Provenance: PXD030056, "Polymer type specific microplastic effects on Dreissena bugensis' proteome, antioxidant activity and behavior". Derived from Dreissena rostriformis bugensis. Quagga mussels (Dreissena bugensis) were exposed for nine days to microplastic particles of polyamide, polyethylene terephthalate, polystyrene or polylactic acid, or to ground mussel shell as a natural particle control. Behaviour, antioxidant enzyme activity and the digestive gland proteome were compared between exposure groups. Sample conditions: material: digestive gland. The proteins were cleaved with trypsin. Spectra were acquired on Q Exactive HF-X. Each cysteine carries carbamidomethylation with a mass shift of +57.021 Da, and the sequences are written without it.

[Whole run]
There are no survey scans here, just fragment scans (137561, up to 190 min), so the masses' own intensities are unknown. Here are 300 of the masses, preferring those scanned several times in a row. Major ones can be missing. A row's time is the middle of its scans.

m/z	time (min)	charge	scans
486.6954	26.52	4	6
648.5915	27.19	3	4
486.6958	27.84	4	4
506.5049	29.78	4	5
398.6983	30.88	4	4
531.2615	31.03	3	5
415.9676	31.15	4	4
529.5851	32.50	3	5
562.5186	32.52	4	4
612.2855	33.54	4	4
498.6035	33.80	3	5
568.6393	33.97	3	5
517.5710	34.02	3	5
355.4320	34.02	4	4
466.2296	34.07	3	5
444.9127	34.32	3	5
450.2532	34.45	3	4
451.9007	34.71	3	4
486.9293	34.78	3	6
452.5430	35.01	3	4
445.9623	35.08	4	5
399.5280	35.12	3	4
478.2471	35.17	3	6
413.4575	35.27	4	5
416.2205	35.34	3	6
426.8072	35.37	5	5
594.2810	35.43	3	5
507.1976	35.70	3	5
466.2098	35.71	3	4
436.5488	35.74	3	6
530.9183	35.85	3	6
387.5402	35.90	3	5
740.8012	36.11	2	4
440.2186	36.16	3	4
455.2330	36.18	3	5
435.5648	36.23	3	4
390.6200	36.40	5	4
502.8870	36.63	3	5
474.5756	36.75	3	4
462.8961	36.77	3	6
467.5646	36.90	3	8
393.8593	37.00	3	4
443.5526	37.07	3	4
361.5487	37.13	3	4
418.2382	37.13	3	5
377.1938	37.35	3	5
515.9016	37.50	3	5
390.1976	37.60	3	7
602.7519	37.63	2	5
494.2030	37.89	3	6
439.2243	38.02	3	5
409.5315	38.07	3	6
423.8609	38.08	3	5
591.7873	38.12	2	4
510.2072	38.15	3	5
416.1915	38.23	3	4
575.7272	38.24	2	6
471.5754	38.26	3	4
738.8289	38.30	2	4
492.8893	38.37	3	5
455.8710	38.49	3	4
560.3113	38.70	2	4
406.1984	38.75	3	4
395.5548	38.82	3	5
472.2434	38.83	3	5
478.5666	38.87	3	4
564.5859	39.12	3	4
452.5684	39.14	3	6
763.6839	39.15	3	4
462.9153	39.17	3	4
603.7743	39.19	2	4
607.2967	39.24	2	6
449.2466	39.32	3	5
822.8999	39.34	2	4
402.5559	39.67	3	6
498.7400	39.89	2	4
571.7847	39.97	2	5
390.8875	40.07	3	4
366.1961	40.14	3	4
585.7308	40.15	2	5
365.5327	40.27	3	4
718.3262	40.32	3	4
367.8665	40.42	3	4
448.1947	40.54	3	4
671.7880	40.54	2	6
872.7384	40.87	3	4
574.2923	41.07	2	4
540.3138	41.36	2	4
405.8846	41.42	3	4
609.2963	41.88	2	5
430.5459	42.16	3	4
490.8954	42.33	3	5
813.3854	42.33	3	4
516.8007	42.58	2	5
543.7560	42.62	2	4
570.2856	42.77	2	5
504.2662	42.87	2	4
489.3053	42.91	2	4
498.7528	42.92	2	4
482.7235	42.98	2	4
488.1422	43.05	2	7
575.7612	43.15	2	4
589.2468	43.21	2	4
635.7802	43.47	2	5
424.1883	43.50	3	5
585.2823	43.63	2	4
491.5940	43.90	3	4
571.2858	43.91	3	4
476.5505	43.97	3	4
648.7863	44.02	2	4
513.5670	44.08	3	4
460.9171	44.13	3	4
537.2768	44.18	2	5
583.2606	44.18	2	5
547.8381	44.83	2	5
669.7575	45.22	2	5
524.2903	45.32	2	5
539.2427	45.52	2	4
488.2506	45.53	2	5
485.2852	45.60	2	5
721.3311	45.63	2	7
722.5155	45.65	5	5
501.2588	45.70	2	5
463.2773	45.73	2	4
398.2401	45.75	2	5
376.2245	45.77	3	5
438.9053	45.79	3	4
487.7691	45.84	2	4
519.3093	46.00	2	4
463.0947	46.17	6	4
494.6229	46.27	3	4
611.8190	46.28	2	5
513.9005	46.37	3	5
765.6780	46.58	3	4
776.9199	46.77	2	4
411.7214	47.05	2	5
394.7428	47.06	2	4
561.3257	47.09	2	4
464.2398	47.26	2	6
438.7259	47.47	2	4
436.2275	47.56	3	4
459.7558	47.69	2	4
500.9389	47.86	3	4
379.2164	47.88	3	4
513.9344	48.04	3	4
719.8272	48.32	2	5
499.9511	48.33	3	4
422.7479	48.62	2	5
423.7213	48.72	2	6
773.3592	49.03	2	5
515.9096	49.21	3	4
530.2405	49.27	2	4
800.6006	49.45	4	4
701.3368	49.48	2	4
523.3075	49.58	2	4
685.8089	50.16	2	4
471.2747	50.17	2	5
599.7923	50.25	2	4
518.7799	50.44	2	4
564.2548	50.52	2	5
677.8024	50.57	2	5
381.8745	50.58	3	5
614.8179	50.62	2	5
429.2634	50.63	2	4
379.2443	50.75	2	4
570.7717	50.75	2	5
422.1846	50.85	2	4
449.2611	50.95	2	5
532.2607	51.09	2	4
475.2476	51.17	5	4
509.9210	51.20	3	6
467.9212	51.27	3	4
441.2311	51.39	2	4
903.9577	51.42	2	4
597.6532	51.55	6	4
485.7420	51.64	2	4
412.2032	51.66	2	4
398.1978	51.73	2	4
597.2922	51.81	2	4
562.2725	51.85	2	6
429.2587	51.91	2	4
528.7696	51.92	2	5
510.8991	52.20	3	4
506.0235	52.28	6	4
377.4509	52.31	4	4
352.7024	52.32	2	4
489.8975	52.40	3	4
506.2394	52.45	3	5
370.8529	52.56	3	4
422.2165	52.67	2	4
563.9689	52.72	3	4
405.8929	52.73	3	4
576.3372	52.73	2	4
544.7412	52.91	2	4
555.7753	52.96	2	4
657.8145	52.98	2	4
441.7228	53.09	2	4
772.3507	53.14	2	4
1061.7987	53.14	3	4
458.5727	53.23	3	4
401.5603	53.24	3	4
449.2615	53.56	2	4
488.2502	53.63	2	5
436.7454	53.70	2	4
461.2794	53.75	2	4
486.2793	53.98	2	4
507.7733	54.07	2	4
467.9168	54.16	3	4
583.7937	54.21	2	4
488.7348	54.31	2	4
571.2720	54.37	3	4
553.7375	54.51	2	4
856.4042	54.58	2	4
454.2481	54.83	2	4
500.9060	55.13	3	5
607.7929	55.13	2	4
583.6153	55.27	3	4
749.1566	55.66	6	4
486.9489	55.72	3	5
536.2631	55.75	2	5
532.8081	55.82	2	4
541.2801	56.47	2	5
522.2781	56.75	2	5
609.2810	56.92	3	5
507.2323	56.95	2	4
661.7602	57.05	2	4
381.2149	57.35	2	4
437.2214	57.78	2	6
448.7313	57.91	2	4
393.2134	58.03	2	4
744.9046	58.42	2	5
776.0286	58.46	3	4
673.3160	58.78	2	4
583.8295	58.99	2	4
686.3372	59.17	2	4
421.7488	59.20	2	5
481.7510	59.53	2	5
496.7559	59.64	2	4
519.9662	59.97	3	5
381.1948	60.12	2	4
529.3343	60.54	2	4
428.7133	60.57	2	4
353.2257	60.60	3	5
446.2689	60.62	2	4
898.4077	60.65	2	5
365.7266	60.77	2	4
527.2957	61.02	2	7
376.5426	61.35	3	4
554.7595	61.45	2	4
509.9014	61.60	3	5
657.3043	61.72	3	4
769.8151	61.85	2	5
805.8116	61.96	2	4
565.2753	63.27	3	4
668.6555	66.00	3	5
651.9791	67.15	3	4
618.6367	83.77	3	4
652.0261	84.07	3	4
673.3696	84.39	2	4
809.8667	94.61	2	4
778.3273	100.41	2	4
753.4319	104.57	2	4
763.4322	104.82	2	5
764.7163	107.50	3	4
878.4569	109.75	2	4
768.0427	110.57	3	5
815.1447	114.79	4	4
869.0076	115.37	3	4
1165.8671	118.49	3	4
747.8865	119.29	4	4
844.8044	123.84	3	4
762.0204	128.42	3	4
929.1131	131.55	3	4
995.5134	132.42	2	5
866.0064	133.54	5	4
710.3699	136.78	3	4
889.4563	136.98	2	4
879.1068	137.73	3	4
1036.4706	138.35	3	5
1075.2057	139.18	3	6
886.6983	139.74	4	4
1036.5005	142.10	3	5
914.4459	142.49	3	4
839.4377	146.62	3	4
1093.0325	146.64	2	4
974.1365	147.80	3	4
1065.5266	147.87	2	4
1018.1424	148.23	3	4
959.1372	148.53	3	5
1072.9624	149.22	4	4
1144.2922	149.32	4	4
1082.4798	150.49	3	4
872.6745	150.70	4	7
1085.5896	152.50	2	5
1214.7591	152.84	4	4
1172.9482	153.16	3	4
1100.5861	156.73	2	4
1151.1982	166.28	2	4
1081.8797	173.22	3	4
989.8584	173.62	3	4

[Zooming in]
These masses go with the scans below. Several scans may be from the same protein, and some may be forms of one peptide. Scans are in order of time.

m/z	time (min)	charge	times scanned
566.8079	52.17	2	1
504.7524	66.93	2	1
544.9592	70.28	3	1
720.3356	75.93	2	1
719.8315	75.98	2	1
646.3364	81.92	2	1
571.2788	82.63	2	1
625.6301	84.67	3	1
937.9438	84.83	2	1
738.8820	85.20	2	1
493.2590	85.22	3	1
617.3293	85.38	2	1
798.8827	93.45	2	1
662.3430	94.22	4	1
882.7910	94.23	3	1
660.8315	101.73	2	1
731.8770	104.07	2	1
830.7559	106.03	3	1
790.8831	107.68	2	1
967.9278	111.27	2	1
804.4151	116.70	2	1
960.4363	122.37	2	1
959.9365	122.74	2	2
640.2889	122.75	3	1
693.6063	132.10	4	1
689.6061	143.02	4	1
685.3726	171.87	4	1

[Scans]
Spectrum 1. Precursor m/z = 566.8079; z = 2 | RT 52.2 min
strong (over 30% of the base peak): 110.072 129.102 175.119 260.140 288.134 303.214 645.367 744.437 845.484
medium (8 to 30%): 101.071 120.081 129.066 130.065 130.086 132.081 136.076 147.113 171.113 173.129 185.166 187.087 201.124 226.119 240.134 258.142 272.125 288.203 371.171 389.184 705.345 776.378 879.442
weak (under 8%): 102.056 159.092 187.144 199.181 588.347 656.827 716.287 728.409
Best candidate: TWTVGAVDKR
Conf.: 99%
From: Uncharacterized protein (DPMN_035212, A0A9D4RMP5, Dreissena polymorpha)
Labelled peaks:
- y1, 175.119
- y2, 303.214
- y5, 588.347
- y6, 645.367
- y7, 744.437
- y8, 845.484
- b2, 288.134
- b3, 389.184
- b3-H2O, 371.171
- a2, 260.140
- internal GA-CO, 101.071
- internal GA, 129.066
- internal AV, 171.113
- internal TV-CO, 173.129
- internal TV, 201.124
- imm W, 159.092

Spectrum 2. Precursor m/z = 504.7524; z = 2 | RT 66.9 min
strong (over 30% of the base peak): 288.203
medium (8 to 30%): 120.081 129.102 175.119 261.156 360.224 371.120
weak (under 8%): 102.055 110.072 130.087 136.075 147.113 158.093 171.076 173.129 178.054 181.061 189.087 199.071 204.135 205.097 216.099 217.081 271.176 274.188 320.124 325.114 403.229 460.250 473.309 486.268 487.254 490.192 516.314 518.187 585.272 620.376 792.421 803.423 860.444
Best candidate: ESGDFLVGGK
Conf.: 99%
From: Casein kinase I isoform alpha (DPMN_179721, A0A9D4IJT7, Dreissena polymorpha)
Labelled peaks:
- y1, 147.113
- y2, 204.135
- y3, 261.156
- y4, 360.224
- y5, 473.309
- y6, 620.376
- y8, 792.421
- b2, 217.081
- y1-H2O, 129.102
- y1-NH3, 130.087
- b2-H2O, 199.071
- b4-H2O, 371.120
- b5-H2O, 518.187
- a1, 102.055
- a2, 189.087
- internal GDF, 320.124
- imm F, 120.081

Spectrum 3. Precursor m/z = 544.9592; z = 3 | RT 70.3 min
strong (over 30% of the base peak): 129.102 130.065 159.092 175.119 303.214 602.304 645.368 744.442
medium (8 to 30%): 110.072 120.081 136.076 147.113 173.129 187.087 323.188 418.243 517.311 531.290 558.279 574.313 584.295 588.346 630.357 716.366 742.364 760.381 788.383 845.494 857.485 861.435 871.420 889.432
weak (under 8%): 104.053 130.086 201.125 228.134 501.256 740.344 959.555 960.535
Compared with scan 1, this peptide measures about 500.25 Da heavier. Recurring here: scan 1's y1, y2, y5, y6, y7 and y8. Moved by the same mass: scan 1's b2 to 788.383 (b6 here), b3 to 889.432 (b7 here).
Best candidate: RGWTTWTVGAVDKR
Conf.: 99%
From: Uncharacterized protein (DPMN_035212, A0A9D4RMP5, Dreissena polymorpha)
Labelled peaks:
- y1, 175.119
- y2, 303.214
- y3, 418.243
- y4, 517.311
- y5, 588.346
- y6, 645.368
- y6^2, 323.188
- y7, 744.442
- y8, 845.494
- b4, 501.256
- b5, 602.304
- b6, 788.383
- b7, 889.432
- b5-H2O, 584.295
- b7-H2O, 871.420
- a5, 574.313
- a7, 861.435
- internal TV-CO, 173.129
- internal TV, 201.125
- internal VGA, 228.134
- imm W, 159.092

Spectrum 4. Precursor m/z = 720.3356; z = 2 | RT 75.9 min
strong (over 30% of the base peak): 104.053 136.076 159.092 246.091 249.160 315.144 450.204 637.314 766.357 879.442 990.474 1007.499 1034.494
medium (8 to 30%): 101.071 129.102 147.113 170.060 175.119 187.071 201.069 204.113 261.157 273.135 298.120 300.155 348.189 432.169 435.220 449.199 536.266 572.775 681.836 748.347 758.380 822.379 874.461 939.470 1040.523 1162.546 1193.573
Best candidate: MNWQLETTSSGGK with an M+1 precursor
Conf.: 99%
From: a variant or close relative of Uncharacterized protein (DPMN_035212, A0A9D4RMP5, Dreissena polymorpha)
Labelled peaks:
- y1, 147.113
- y3, 261.157
- y4, 348.189
- y5, 435.220
- y6, 536.266
- y7, 637.314
- y8, 766.357
- y9, 879.442
- y10, 1007.499
- y11, 1193.573
- b2, 246.091
- b3, 432.169
- y1-H2O, 129.102
- y8-H2O, 748.347
- y10-NH3, 990.474
- internal WQ, 315.144
- imm Q, 101.071
- imm M, 104.053
- imm W, 159.092

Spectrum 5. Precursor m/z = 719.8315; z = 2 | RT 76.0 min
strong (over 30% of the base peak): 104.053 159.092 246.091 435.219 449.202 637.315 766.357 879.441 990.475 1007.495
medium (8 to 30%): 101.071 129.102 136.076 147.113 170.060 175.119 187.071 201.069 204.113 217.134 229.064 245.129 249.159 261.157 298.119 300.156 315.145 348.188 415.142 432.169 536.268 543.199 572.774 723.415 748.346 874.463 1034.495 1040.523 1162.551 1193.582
Best candidate: MNWQLETTSSGGK
Conf.: 99%
From: a variant or close relative of Uncharacterized protein (DPMN_035212, A0A9D4RMP5, Dreissena polymorpha)
Labelled peaks:
- y1, 147.113
- y3, 261.157
- y4, 348.188
- y5, 435.219
- y6, 536.268
- y7, 637.315
- y8, 766.357
- y9, 879.441
- y10, 1007.495
- y11, 1193.582
- b2, 246.091
- b3, 432.169
- y1-H2O, 129.102
- y8-H2O, 748.346
- y10-NH3, 990.475
- b2-NH3, 229.064
- b3-NH3, 415.142
- b4-NH3, 543.199
- internal WQ, 315.145
- imm Q, 101.071
- imm M, 104.053
- imm W, 159.092

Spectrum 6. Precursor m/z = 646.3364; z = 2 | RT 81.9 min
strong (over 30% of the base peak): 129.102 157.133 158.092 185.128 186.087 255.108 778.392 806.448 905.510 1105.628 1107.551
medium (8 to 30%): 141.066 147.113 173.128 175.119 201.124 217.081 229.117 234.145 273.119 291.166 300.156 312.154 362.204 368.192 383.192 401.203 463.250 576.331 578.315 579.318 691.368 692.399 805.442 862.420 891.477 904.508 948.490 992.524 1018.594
Best candidate: ALDTISDLTQSK
Conf.: 90%
From: a variant or close relative of Uncharacterized protein (DPMN_035212, A0A9D4RMP5, Dreissena polymorpha)
Labelled peaks:
- y1, 147.113
- y2, 234.145
- y3, 362.204
- y4, 463.250
- y5, 576.331
- y7, 778.392
- y8, 891.477
- y9, 992.524
- y10, 1107.551
- b2, 185.128
- b3, 300.156
- b4, 401.203
- y1-H2O, 129.102
- b4-H2O, 383.192
- a2, 157.133
- internal IS-CO, 173.128
- internal IS, 201.124
- internal DT, 217.081
- internal LD, 229.117
Likely also present: NASIVNISSISGK, charge 2, m/z 645.36; its peaks: b2 186.087, b3 273.119, y3 291.166, y6 578.315, y8 805.442, y9 904.508

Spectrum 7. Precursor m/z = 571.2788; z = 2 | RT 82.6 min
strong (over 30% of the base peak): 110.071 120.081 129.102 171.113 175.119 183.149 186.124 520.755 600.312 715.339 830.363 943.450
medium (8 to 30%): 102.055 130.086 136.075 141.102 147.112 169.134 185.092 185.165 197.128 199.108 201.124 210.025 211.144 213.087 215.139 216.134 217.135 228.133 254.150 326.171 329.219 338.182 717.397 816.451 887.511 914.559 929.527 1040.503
Best candidate: TPLDDYVYR
Conf.: 99%
From: Uncharacterized protein (DPMN_035212, A0A9D4RMP5, Dreissena polymorpha)
Labelled peaks:
- y1, 175.119
- y2, 338.182
- y4, 600.312
- y5, 715.339
- y6, 830.363
- y7, 943.450
- y8, 1040.503
- y8^2, 520.755
- b2, 199.108
- a2, 171.113
- internal PL-CO, 183.149
- internal PL, 211.144
- internal PLD, 326.171
- imm Y, 136.075

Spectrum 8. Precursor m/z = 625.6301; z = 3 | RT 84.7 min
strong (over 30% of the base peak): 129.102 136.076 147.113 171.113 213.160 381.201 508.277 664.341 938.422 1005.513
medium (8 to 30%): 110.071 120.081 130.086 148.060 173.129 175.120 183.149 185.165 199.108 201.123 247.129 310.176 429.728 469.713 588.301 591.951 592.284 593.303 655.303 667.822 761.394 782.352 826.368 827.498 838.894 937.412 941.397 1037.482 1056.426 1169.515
Best candidate: TPLDDYVYREDPTYK
Conf.: 90%
From: Uncharacterized protein (DPMN_035212, A0A9D4RMP5, Dreissena polymorpha)
Labelled peaks:
- y1, 147.113
- y2, 310.176
- y4, 508.277
- y12^2, 782.352
- y13^2, 838.894
- y14^3, 591.951
- b2, 199.108
- y1-H2O, 129.102
- y1-NH3, 130.086
- a2, 171.113
- imm Y, 136.076
- y14^3 isotope, 592.284

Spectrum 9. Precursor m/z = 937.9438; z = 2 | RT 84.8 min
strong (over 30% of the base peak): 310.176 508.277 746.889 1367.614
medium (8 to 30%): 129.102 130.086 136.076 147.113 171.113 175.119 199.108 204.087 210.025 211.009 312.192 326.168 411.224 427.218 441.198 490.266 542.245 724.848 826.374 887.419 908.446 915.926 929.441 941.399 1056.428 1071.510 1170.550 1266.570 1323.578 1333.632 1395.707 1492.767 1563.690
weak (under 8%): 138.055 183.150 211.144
The same neutral mass as scan 8, at another charge and at about the same time. Shared peaks include scan 8's b2, y1, y2 and y4.
Best candidate: TPLDDYVYREDPTYK
Conf.: 99%
From: Uncharacterized protein (DPMN_035212, A0A9D4RMP5, Dreissena polymorpha)
Labelled peaks:
- y1, 147.113
- y2, 310.176
- y3, 411.224
- y4, 508.277
- y7, 908.446
- y8, 1071.510
- y10, 1333.632
- y12, 1563.690
- y14^2, 887.419
- b2, 199.108
- b3, 312.192
- b4, 427.218
- b5, 542.245
- b11, 1367.614
- y1-H2O, 129.102
- y1-NH3, 130.086
- y4-H2O, 490.266
- a2, 171.113
- internal PL-CO, 183.150
- internal PL, 211.144
- internal PLDD, 441.198
- imm Y, 136.076

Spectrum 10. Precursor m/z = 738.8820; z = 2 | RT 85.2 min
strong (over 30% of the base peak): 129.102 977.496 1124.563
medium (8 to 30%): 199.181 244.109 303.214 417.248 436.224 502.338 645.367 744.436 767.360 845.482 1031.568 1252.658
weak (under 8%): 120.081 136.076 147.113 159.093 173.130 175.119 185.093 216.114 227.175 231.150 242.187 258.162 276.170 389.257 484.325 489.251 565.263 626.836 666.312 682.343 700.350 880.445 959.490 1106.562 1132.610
Relative to scan 3, the neutral mass is about 156.11 Da lighter. The peaks in common include that scan's y1, y2, y6, y7 and y8.
Best candidate: GWTTWTVGAVDKR
Conf.: 99%
From: Uncharacterized protein (DPMN_035212, A0A9D4RMP5, Dreissena polymorpha)
Labelled peaks:
- y1, 175.119
- y2, 303.214
- y6, 645.367
- y7, 744.436
- y8, 845.482
- y9, 1031.568
- y10, 1132.610
- b2, 244.109
- a2, 216.114
- imm W, 159.093

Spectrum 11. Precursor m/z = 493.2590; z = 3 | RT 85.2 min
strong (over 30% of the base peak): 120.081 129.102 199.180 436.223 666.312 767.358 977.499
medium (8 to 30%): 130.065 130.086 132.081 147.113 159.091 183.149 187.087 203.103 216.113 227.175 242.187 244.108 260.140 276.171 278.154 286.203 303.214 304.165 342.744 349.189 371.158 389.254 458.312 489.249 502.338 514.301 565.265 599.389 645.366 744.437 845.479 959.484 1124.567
Best candidate: GWTTWTVGAVDKR with an M+1 precursor
Conf.: 85%
Alternative assignments: none of these (15%)
From: Uncharacterized protein (DPMN_035212, A0A9D4RMP5, Dreissena polymorpha)
Labelled peaks:
- y2, 303.214
- y6, 645.366
- y7, 744.437
- y8, 845.479
- b2, 244.108
- a2, 216.113
- imm W, 159.091

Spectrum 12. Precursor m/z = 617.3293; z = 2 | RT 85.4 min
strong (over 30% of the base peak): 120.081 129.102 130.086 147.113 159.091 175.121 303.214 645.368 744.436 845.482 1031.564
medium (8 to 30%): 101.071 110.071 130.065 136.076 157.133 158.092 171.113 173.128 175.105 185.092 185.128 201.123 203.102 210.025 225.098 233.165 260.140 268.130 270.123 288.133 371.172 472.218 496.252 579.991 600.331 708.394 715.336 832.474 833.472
Against scan 1, this peptide measures about 101.04 Da heavier. The peaks in common include that scan's y1, y2, y6, y7 and y8.
Best candidate: TTWTVGAVDKR
Conf.: 99%
From: Uncharacterized protein (DPMN_035212, A0A9D4RMP5, Dreissena polymorpha)
Labelled peaks:
- y1, 175.121
- y2, 303.214
- y6, 645.368
- y7, 744.436
- y8, 845.482
- y9, 1031.564
- b2, 203.102
- y1-NH3, 158.092
- b2-H2O, 185.092
- b3-H2O, 371.172
- b4-H2O, 472.218
- a2, 175.105
- internal AV, 171.113
- internal TV-CO, 173.128
- internal TV, 201.123
- internal TW-CO, 260.140
- internal TW-H2O, 270.123
- internal TW, 288.133
- imm W, 159.091

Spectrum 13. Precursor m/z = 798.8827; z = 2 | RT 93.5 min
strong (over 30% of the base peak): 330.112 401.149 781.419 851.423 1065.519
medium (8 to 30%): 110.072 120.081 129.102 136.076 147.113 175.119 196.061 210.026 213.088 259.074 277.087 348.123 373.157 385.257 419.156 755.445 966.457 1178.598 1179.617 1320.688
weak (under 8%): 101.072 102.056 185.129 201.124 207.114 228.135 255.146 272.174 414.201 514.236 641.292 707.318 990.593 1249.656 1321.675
Best candidate: none found

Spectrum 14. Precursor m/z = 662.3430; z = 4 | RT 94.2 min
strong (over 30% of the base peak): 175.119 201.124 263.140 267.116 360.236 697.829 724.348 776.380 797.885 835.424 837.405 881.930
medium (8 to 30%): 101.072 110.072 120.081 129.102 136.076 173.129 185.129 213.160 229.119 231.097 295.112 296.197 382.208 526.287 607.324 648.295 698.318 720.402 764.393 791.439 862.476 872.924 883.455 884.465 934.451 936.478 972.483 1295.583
Best candidate: ISLVTEIQPATVVCYHATTSDGKR
Conf.: 90%
From: Uncharacterized protein (DPMN_035212, A0A9D4RMP5, Dreissena polymorpha)
Labelled peaks:
- y1, 175.119
- y3, 360.236
- y7, 764.393
- y8, 835.424
- y9, 972.483
- y11, 1295.583
- y11^2, 648.295
- y12^2, 697.829
- y14^2, 797.885
- y16^2, 881.930
- b2, 201.124
- y16-H2O^2, 872.924
- b3-H2O, 296.197
- a2, 173.129
- internal LV, 213.160
- internal TE, 231.097
- imm Q, 101.072
- imm H, 110.072
- imm Y, 136.076

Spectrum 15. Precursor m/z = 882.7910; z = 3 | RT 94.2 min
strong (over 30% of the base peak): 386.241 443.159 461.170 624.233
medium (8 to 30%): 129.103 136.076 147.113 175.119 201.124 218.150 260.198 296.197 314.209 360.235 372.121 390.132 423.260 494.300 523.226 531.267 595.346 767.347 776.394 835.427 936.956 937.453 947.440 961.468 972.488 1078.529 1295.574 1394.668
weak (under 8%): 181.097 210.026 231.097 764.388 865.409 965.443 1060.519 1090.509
The same neutral mass as scan 14, in a different charge state and at about the same time. Shared peaks include scan 14's b2, y1, y3, y7, y8, y9 and y11.
Best candidate: ISLVTEIQPATVVCYHATTSDGKR
Conf.: 90%
From: Uncharacterized protein (DPMN_035212, A0A9D4RMP5, Dreissena polymorpha)
Labelled peaks:
- y1, 175.119
- y3, 360.235
- y7, 764.388
- y8, 835.427
- y9, 972.488
- y11, 1295.574
- y12, 1394.668
- b2, 201.124
- b3, 314.209
- y17-H2O^2, 936.956
- y17-NH3^2, 937.453
- b3-H2O, 296.197
- imm Y, 136.076

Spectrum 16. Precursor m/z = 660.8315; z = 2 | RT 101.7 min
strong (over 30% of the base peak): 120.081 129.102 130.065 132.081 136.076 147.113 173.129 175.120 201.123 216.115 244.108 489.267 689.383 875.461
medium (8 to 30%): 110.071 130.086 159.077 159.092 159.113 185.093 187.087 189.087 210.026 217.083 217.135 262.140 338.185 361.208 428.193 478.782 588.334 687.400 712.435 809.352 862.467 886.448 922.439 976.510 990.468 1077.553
Against scan 10, the neutral mass is about 156.10 Da lighter. Shared peaks include scan 10's b2. Moved by the same mass: that scan's y2 to 147.113 (y1 here), y6 to 489.267 (y5 here), y7 to 588.334 (y6 here), y8 to 689.383 (y7 here), y9 to 875.461 (y8 here).
Best candidate: GWTTWTVGAVDK
Conf.: 99%
From: Uncharacterized protein (DPMN_035212, A0A9D4RMP5, Dreissena polymorpha)
Labelled peaks:
- y1, 147.113
- y2, 262.140
- y3, 361.208
- y5, 489.267
- y6, 588.334
- y7, 689.383
- y8, 875.461
- y9, 976.510
- y10, 1077.553
- b2, 244.108
- y1-H2O, 129.102
- y1-NH3, 130.086
- b4-H2O, 428.193
- a2, 216.115
- internal TV-CO, 173.129
- internal TV, 201.123
- imm W, 159.092

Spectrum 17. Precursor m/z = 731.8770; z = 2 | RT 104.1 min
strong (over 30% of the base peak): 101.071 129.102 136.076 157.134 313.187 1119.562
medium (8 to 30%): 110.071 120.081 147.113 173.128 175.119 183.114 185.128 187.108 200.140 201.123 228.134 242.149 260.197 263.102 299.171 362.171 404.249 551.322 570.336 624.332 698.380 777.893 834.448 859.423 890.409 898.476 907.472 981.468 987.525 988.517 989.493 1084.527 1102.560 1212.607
Best candidate: DVKPDNFLMGIGR with an M+1 precursor
Conf.: 70%
Alternative assignments: none of these (30%)
From: Casein kinase I isoform alpha (DPMN_179721, A0A9D4IJT7, Dreissena polymorpha), if the peptide is right
Labelled peaks:
- y1, 175.119
- y8, 907.472
- y10, 1119.562
- y11^2, 624.332
- b11-H2O, 1212.607
- a2, 187.108
- imm F, 120.081

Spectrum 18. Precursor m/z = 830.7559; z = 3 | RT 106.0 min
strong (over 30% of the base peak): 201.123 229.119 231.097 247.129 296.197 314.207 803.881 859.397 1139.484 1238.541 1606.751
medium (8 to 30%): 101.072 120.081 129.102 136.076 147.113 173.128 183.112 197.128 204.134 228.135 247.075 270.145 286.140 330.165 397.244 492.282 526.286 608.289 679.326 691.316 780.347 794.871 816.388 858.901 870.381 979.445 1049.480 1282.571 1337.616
Compared with scan 14, this peptide measures about 156.10 Da lighter. Shared peaks include that scan's b2. Moved by the same mass: that scan's y3 to 204.134 (y2 here), y7 to 608.289 (y6 here), y8 to 679.326 (y7 here), y9 to 816.388 (y8 here), y11 to 1139.484 (y10 here).
Best candidate: ISLVTEIQPATVVCYHATTSDGK
Conf.: 99%
From: Uncharacterized protein (DPMN_035212, A0A9D4RMP5, Dreissena polymorpha)
Labelled peaks:
- y1, 147.113
- y2, 204.134
- y6, 608.289
- y7, 679.326
- y8, 816.388
- y9, 979.445
- y10, 1139.484
- y11, 1238.541
- y12, 1337.616
- y15, 1606.751
- y15^2, 803.881
- b2, 201.123
- b3, 314.207
- y1-H2O, 129.102
- y15-H2O^2, 794.871
- y16-H2O^2, 858.901
- y16-NH3^2, 859.397
- b2-H2O, 183.112
- b3-H2O, 296.197
- a2, 173.128
- internal TE, 231.097
- internal PAT, 270.145
- internal VTE, 330.165
- imm Q, 101.072
- imm Y, 136.076

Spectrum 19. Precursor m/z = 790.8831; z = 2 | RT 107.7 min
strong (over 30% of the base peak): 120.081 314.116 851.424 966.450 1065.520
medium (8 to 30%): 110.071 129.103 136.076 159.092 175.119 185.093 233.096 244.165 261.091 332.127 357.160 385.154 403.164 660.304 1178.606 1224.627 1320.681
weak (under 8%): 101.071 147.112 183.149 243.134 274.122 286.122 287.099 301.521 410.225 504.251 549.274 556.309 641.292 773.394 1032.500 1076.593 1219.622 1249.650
Best candidate: not identified

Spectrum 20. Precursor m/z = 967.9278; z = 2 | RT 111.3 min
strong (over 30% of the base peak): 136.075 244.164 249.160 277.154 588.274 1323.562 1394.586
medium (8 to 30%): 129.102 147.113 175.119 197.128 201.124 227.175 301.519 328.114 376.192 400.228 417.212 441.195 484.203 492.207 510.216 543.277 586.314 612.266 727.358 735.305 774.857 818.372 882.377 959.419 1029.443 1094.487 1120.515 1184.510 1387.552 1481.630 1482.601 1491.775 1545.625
Best candidate: YIISAGGDEFFM(+15.99)PDNSR
Conf.: 99%
From: a variant or close relative of Uncharacterized protein (DPMN_035212, A0A9D4RMP5, Dreissena polymorpha)
Labelled peaks:
- y1, 175.119
- y3, 376.192
- y5, 588.274
- y6, 735.305
- y7, 882.377
- y8, 1029.443
- y12, 1387.552
- y14, 1545.625
- b2, 277.154
- y7-CH4SO, 818.372
- y9-CH4SO, 1094.487
- y12-CH4SO, 1323.562
- y13-CH4SO, 1394.586
- y14-CH4SO, 1481.630
- a2, 249.160
- parent-NH3^2, 959.419
- internal IS, 201.124
- internal II, 227.175
- imm Y, 136.075

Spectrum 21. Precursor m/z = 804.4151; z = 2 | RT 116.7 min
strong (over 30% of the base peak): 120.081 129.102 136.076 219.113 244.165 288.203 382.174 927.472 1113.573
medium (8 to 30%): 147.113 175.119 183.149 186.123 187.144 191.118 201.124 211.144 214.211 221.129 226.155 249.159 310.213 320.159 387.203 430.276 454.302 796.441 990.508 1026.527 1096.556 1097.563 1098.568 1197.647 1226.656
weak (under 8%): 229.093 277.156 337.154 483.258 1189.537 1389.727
Best candidate: AFYLSVMNNNPLPK
Conf.: 99%
From: a variant or close relative of Uncharacterized protein (DPMN_035212, A0A9D4RMP5, Dreissena polymorpha)
Labelled peaks:
- y1, 147.113
- y2, 244.165
- y4, 454.302
- y8, 927.472
- y10, 1113.573
- y11, 1226.656
- y12, 1389.727
- b2, 219.113
- b3, 382.174
- y1-H2O, 129.102
- y2-H2O, 226.155
- y10-NH3, 1096.556
- a2, 191.118
- internal PL-CO, 183.149
- internal LS, 201.124
- internal PL, 211.144
- internal NN, 229.093
- internal YL-CO, 249.159
- internal YL, 277.156
- imm F, 120.081
- imm Y, 136.076

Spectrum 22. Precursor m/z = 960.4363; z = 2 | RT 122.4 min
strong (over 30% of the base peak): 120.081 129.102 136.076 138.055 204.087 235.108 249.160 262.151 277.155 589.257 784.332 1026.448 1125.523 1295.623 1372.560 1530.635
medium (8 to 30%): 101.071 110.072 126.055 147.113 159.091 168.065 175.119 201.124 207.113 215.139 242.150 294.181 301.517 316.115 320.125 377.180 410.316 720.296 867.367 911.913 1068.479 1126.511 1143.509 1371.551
Best candidate: YIISAGGDQFFMPDDSR with an M+1 precursor
Conf.: 90%
Alternative assignments: YIISAGGDQ(+0.98)FFMPDDSR (10%)
From: Uncharacterized protein (DPMN_035212, A0A9D4RMP5, Dreissena polymorpha)
Labelled peaks, taking the likeliest candidate:
- y1, 175.119
- y2, 262.151
- y3, 377.180
- y5, 589.257
- y6, 720.296
- y7, 867.367
- y12, 1371.551
- b2, 277.155
- a2, 249.160
- internal IS, 201.124
- imm Q, 101.071
- imm F, 120.081
- imm Y, 136.076
- y12 isotope, 1372.560

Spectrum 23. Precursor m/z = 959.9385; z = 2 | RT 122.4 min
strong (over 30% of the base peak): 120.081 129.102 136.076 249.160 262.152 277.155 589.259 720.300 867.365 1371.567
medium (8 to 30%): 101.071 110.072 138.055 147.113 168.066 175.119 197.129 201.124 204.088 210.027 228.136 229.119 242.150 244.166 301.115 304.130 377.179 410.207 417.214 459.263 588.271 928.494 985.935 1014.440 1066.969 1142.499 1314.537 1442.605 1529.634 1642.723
Best candidate: YIISAGGDQFFMPDDSR
Conf.: 99%
From: Uncharacterized protein (DPMN_035212, A0A9D4RMP5, Dreissena polymorpha)
Labelled peaks:
- y1, 175.119
- y2, 262.152
- y3, 377.179
- y5, 589.259
- y6, 720.300
- y7, 867.365
- y8, 1014.440
- y9, 1142.499
- y11, 1314.537
- y12, 1371.567
- y13, 1442.605
- y14, 1529.634
- y15, 1642.723
- b2, 277.155
- b4-H2O, 459.263
- a2, 249.160
- internal IS, 201.124
- internal GDQ, 301.115
- imm Q, 101.071
- imm F, 120.081
- imm Y, 136.076

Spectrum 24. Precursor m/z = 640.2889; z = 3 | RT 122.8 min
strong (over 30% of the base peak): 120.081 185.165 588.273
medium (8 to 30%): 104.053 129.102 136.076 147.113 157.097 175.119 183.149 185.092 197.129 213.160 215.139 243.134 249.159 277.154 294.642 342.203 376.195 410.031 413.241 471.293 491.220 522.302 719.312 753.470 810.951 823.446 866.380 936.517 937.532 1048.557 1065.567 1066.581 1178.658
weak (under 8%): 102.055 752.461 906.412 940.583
Against scan 20, the neutral mass is about 16.00 Da lighter. Shared peaks include scan 20's b2, y1, y3 and y5. Shifted by that mass: that scan's y6 to 719.312, y7 to 866.380.
Best candidate: YIISAGGDEFFMPDNSR
Conf.: 90%
From: a variant or close relative of Uncharacterized protein (DPMN_035212, A0A9D4RMP5, Dreissena polymorpha)
Labelled peaks:
- y1, 175.119
- y3, 376.195
- y4, 491.220
- y5, 588.273
- y5^2, 294.642
- y6, 719.312
- y7, 866.380
- b2, 277.154
- b9, 906.412
- a2, 249.159
- imm E, 102.055
- imm M, 104.053
- imm F, 120.081
- imm Y, 136.076

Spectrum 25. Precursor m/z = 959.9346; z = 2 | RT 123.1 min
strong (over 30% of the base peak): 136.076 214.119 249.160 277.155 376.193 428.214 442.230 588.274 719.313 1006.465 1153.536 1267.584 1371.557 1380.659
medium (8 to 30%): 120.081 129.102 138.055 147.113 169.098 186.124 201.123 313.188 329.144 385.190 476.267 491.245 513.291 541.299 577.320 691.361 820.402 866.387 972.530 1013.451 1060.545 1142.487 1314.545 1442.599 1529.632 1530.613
Same neutral mass as scan 24, at another charge and at about the same time. Recurring here: scan 24's b2, y3, y5, y6 and y7.
Best candidate: YIISAGGDEFFMPDNSR
Conf.: 99%
From: a variant or close relative of Uncharacterized protein (DPMN_035212, A0A9D4RMP5, Dreissena polymorpha)
Labelled peaks:
- y3, 376.193
- y5, 588.274
- y6, 719.313
- y7, 866.387
- y8, 1013.451
- y9, 1142.487
- y11, 1314.545
- y12, 1371.557
- y13, 1442.599
- y14, 1529.632
- b2, 277.155
- a2, 249.160
- internal IS, 201.123
- imm F, 120.081
- imm Y, 136.076

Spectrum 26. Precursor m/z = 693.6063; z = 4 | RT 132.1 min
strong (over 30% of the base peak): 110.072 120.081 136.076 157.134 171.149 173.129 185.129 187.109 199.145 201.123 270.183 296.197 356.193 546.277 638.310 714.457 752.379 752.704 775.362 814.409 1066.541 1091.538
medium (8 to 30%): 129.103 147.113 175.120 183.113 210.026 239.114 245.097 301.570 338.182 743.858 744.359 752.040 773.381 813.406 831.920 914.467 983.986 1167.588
Best candidate: VVAIAPM(+15.99)VM(+15.99)DLLNLQENLHHYYR
Conf.: 90%
From: a variant or close relative of Uncharacterized protein (DPMN_035212, A0A9D4RMP5, Dreissena polymorpha)
Labelled peaks:
- y1, 175.120
- y2, 338.182
- y4, 638.310
- y5, 775.362
- y11^2, 743.858
- y14^2, 914.467
- y18^3, 773.381
- b2, 199.145
- b3, 270.183
- a2, 171.149
- internal NLQ, 356.193
- imm H, 110.072
- imm Y, 136.076
- y11^2 isotope, 744.359

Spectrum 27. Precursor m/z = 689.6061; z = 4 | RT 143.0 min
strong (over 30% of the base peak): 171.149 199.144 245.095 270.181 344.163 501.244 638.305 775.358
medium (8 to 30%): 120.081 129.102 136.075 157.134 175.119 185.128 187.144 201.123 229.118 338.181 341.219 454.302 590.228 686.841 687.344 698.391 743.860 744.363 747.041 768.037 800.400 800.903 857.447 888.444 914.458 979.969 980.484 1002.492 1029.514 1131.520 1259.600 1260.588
Compared with scan 26, this peptide measures about 16.00 Da lighter. Recurring here: that scan's b2, b3, y1, y2, y4, y5, y11^2 and y14^2. Moved by the same mass, divided by the ion's charge: that scan's y18^3 to 768.037.
Best candidate: VVAIAPM(+15.99)VMDLLNLQENLHHYYR
Conf.: 98%
From: a variant or close relative of Uncharacterized protein (DPMN_035212, A0A9D4RMP5, Dreissena polymorpha)
Labelled peaks:
- y1, 175.119
- y2, 338.181
- y3, 501.244
- y4, 638.305
- y5, 775.358
- y6, 888.444
- y7, 1002.492
- y8, 1131.520
- y9, 1259.600
- y10^2, 686.841
- y11^2, 743.860
- y12^2, 800.400
- y14^2, 914.458
- y15^2, 979.969
- y16^2, 1029.514
- y18^3, 768.037
- b2, 199.144
- b3, 270.181
- b5, 454.302
- b7, 698.391
- a2, 171.149
- internal AI-CO, 157.134
- internal AI, 185.128
- internal DL-CO, 201.123
- internal DL, 229.118
- internal PM(+15.99), 245.095
- internal LLN, 341.219
- internal PM(+15.99)V, 344.163
- internal PM(+15.99)VMD, 590.228
- imm Y, 136.075
- y10^2 isotope, 687.344
- y11^2 isotope, 744.363
- y12^2 isotope, 800.903

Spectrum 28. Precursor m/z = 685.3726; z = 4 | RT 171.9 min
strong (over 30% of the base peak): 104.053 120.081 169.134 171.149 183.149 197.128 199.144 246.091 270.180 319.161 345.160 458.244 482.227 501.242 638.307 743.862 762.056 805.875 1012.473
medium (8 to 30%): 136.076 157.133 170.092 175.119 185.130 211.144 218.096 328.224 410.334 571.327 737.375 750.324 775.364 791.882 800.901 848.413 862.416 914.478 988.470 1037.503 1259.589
Best candidate: VVAIAPIVM(+15.99)DLLNLQENLHHYYR with an M+1 precursor
Conf.: 90%
From: Uncharacterized protein (DPMN_035212, A0A9D4RMP5, Dreissena polymorpha)
Labelled peaks:
- y1, 175.119
- y3, 501.242
- y4, 638.307
- y5, 775.364
- y9, 1259.589
- y11^2, 743.862
- y16^2, 1037.503
- y18^3, 762.056
- b2, 199.144
- b3, 270.180
- a2, 171.149
- internal AI-CO, 157.133
- internal PI-CO, 183.149
- internal AI, 185.130
- internal PI, 211.144
- imm M, 104.053
- imm Y, 136.076

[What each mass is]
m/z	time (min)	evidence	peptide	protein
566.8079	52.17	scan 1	TWTVGAVDKR	Uncharacterized protein (A0A9D4RMP5)
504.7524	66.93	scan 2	ESGDFLVGGK	Casein kinase I isoform alpha (A0A9D4IJT7)
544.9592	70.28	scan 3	RGWTTWTVGAVDKR	Uncharacterized protein (A0A9D4RMP5)
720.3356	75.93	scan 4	MNWQLETTSSGGK with an M+1 precursor	a variant or close relative of Uncharacterized protein (A0A9D4RMP5)
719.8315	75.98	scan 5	MNWQLETTSSGGK	a variant or close relative of Uncharacterized protein (A0A9D4RMP5)
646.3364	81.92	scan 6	ALDTISDLTQSK	a variant or close relative of Uncharacterized protein (A0A9D4RMP5)
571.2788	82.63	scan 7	TPLDDYVYR	Uncharacterized protein (A0A9D4RMP5)
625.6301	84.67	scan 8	TPLDDYVYREDPTYK	Uncharacterized protein (A0A9D4RMP5)
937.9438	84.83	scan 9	TPLDDYVYREDPTYK	Uncharacterized protein (A0A9D4RMP5)
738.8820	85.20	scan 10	GWTTWTVGAVDKR	Uncharacterized protein (A0A9D4RMP5)
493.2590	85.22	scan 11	GWTTWTVGAVDKR with an M+1 precursor	Uncharacterized protein (A0A9D4RMP5)
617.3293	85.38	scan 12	TTWTVGAVDKR	Uncharacterized protein (A0A9D4RMP5)
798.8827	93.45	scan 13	unassigned	-
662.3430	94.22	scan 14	ISLVTEIQPATVVCYHATTSDGKR	Uncharacterized protein (A0A9D4RMP5)
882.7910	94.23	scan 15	ISLVTEIQPATVVCYHATTSDGKR	Uncharacterized protein (A0A9D4RMP5)
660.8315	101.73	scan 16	GWTTWTVGAVDK	Uncharacterized protein (A0A9D4RMP5)
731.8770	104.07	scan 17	DVKPDNFLMGIGR with an M+1 precursor (uncertain)	Casein kinase I isoform alpha (A0A9D4IJT7), if the peptide is right
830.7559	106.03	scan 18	ISLVTEIQPATVVCYHATTSDGK	Uncharacterized protein (A0A9D4RMP5)
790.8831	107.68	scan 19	unassigned	-
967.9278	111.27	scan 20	YIISAGGDEFFM(+15.99)PDNSR	a variant or close relative of Uncharacterized protein (A0A9D4RMP5)
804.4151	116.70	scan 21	AFYLSVMNNNPLPK	a variant or close relative of Uncharacterized protein (A0A9D4RMP5)
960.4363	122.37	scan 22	YIISAGGDQFFMPDDSR with an M+1 precursor	Uncharacterized protein (A0A9D4RMP5)
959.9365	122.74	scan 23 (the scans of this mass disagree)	YIISAGGDQFFMPDDSR	Uncharacterized protein (A0A9D4RMP5)
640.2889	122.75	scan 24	YIISAGGDEFFMPDNSR	a variant or close relative of Uncharacterized protein (A0A9D4RMP5)
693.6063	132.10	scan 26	VVAIAPM(+15.99)VM(+15.99)DLLNLQENLHHYYR	a variant or close relative of Uncharacterized protein (A0A9D4RMP5)
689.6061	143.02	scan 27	VVAIAPM(+15.99)VMDLLNLQENLHHYYR	a variant or close relative of Uncharacterized protein (A0A9D4RMP5)
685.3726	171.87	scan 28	VVAIAPIVM(+15.99)DLLNLQENLHHYYR with an M+1 precursor	Uncharacterized protein (A0A9D4RMP5)

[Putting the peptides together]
- Scans 1, 3, 4, 5, 6, 7, 8, 9, 10, 11, 12, 14, 15, 16, 18, 20, 21, 22, 23, 24, 25, 26, 27 and 28: 16 peptides of Uncharacterized protein (DPMN_035212, A0A9D4RMP5, Dreissena polymorpha) or of its close relatives.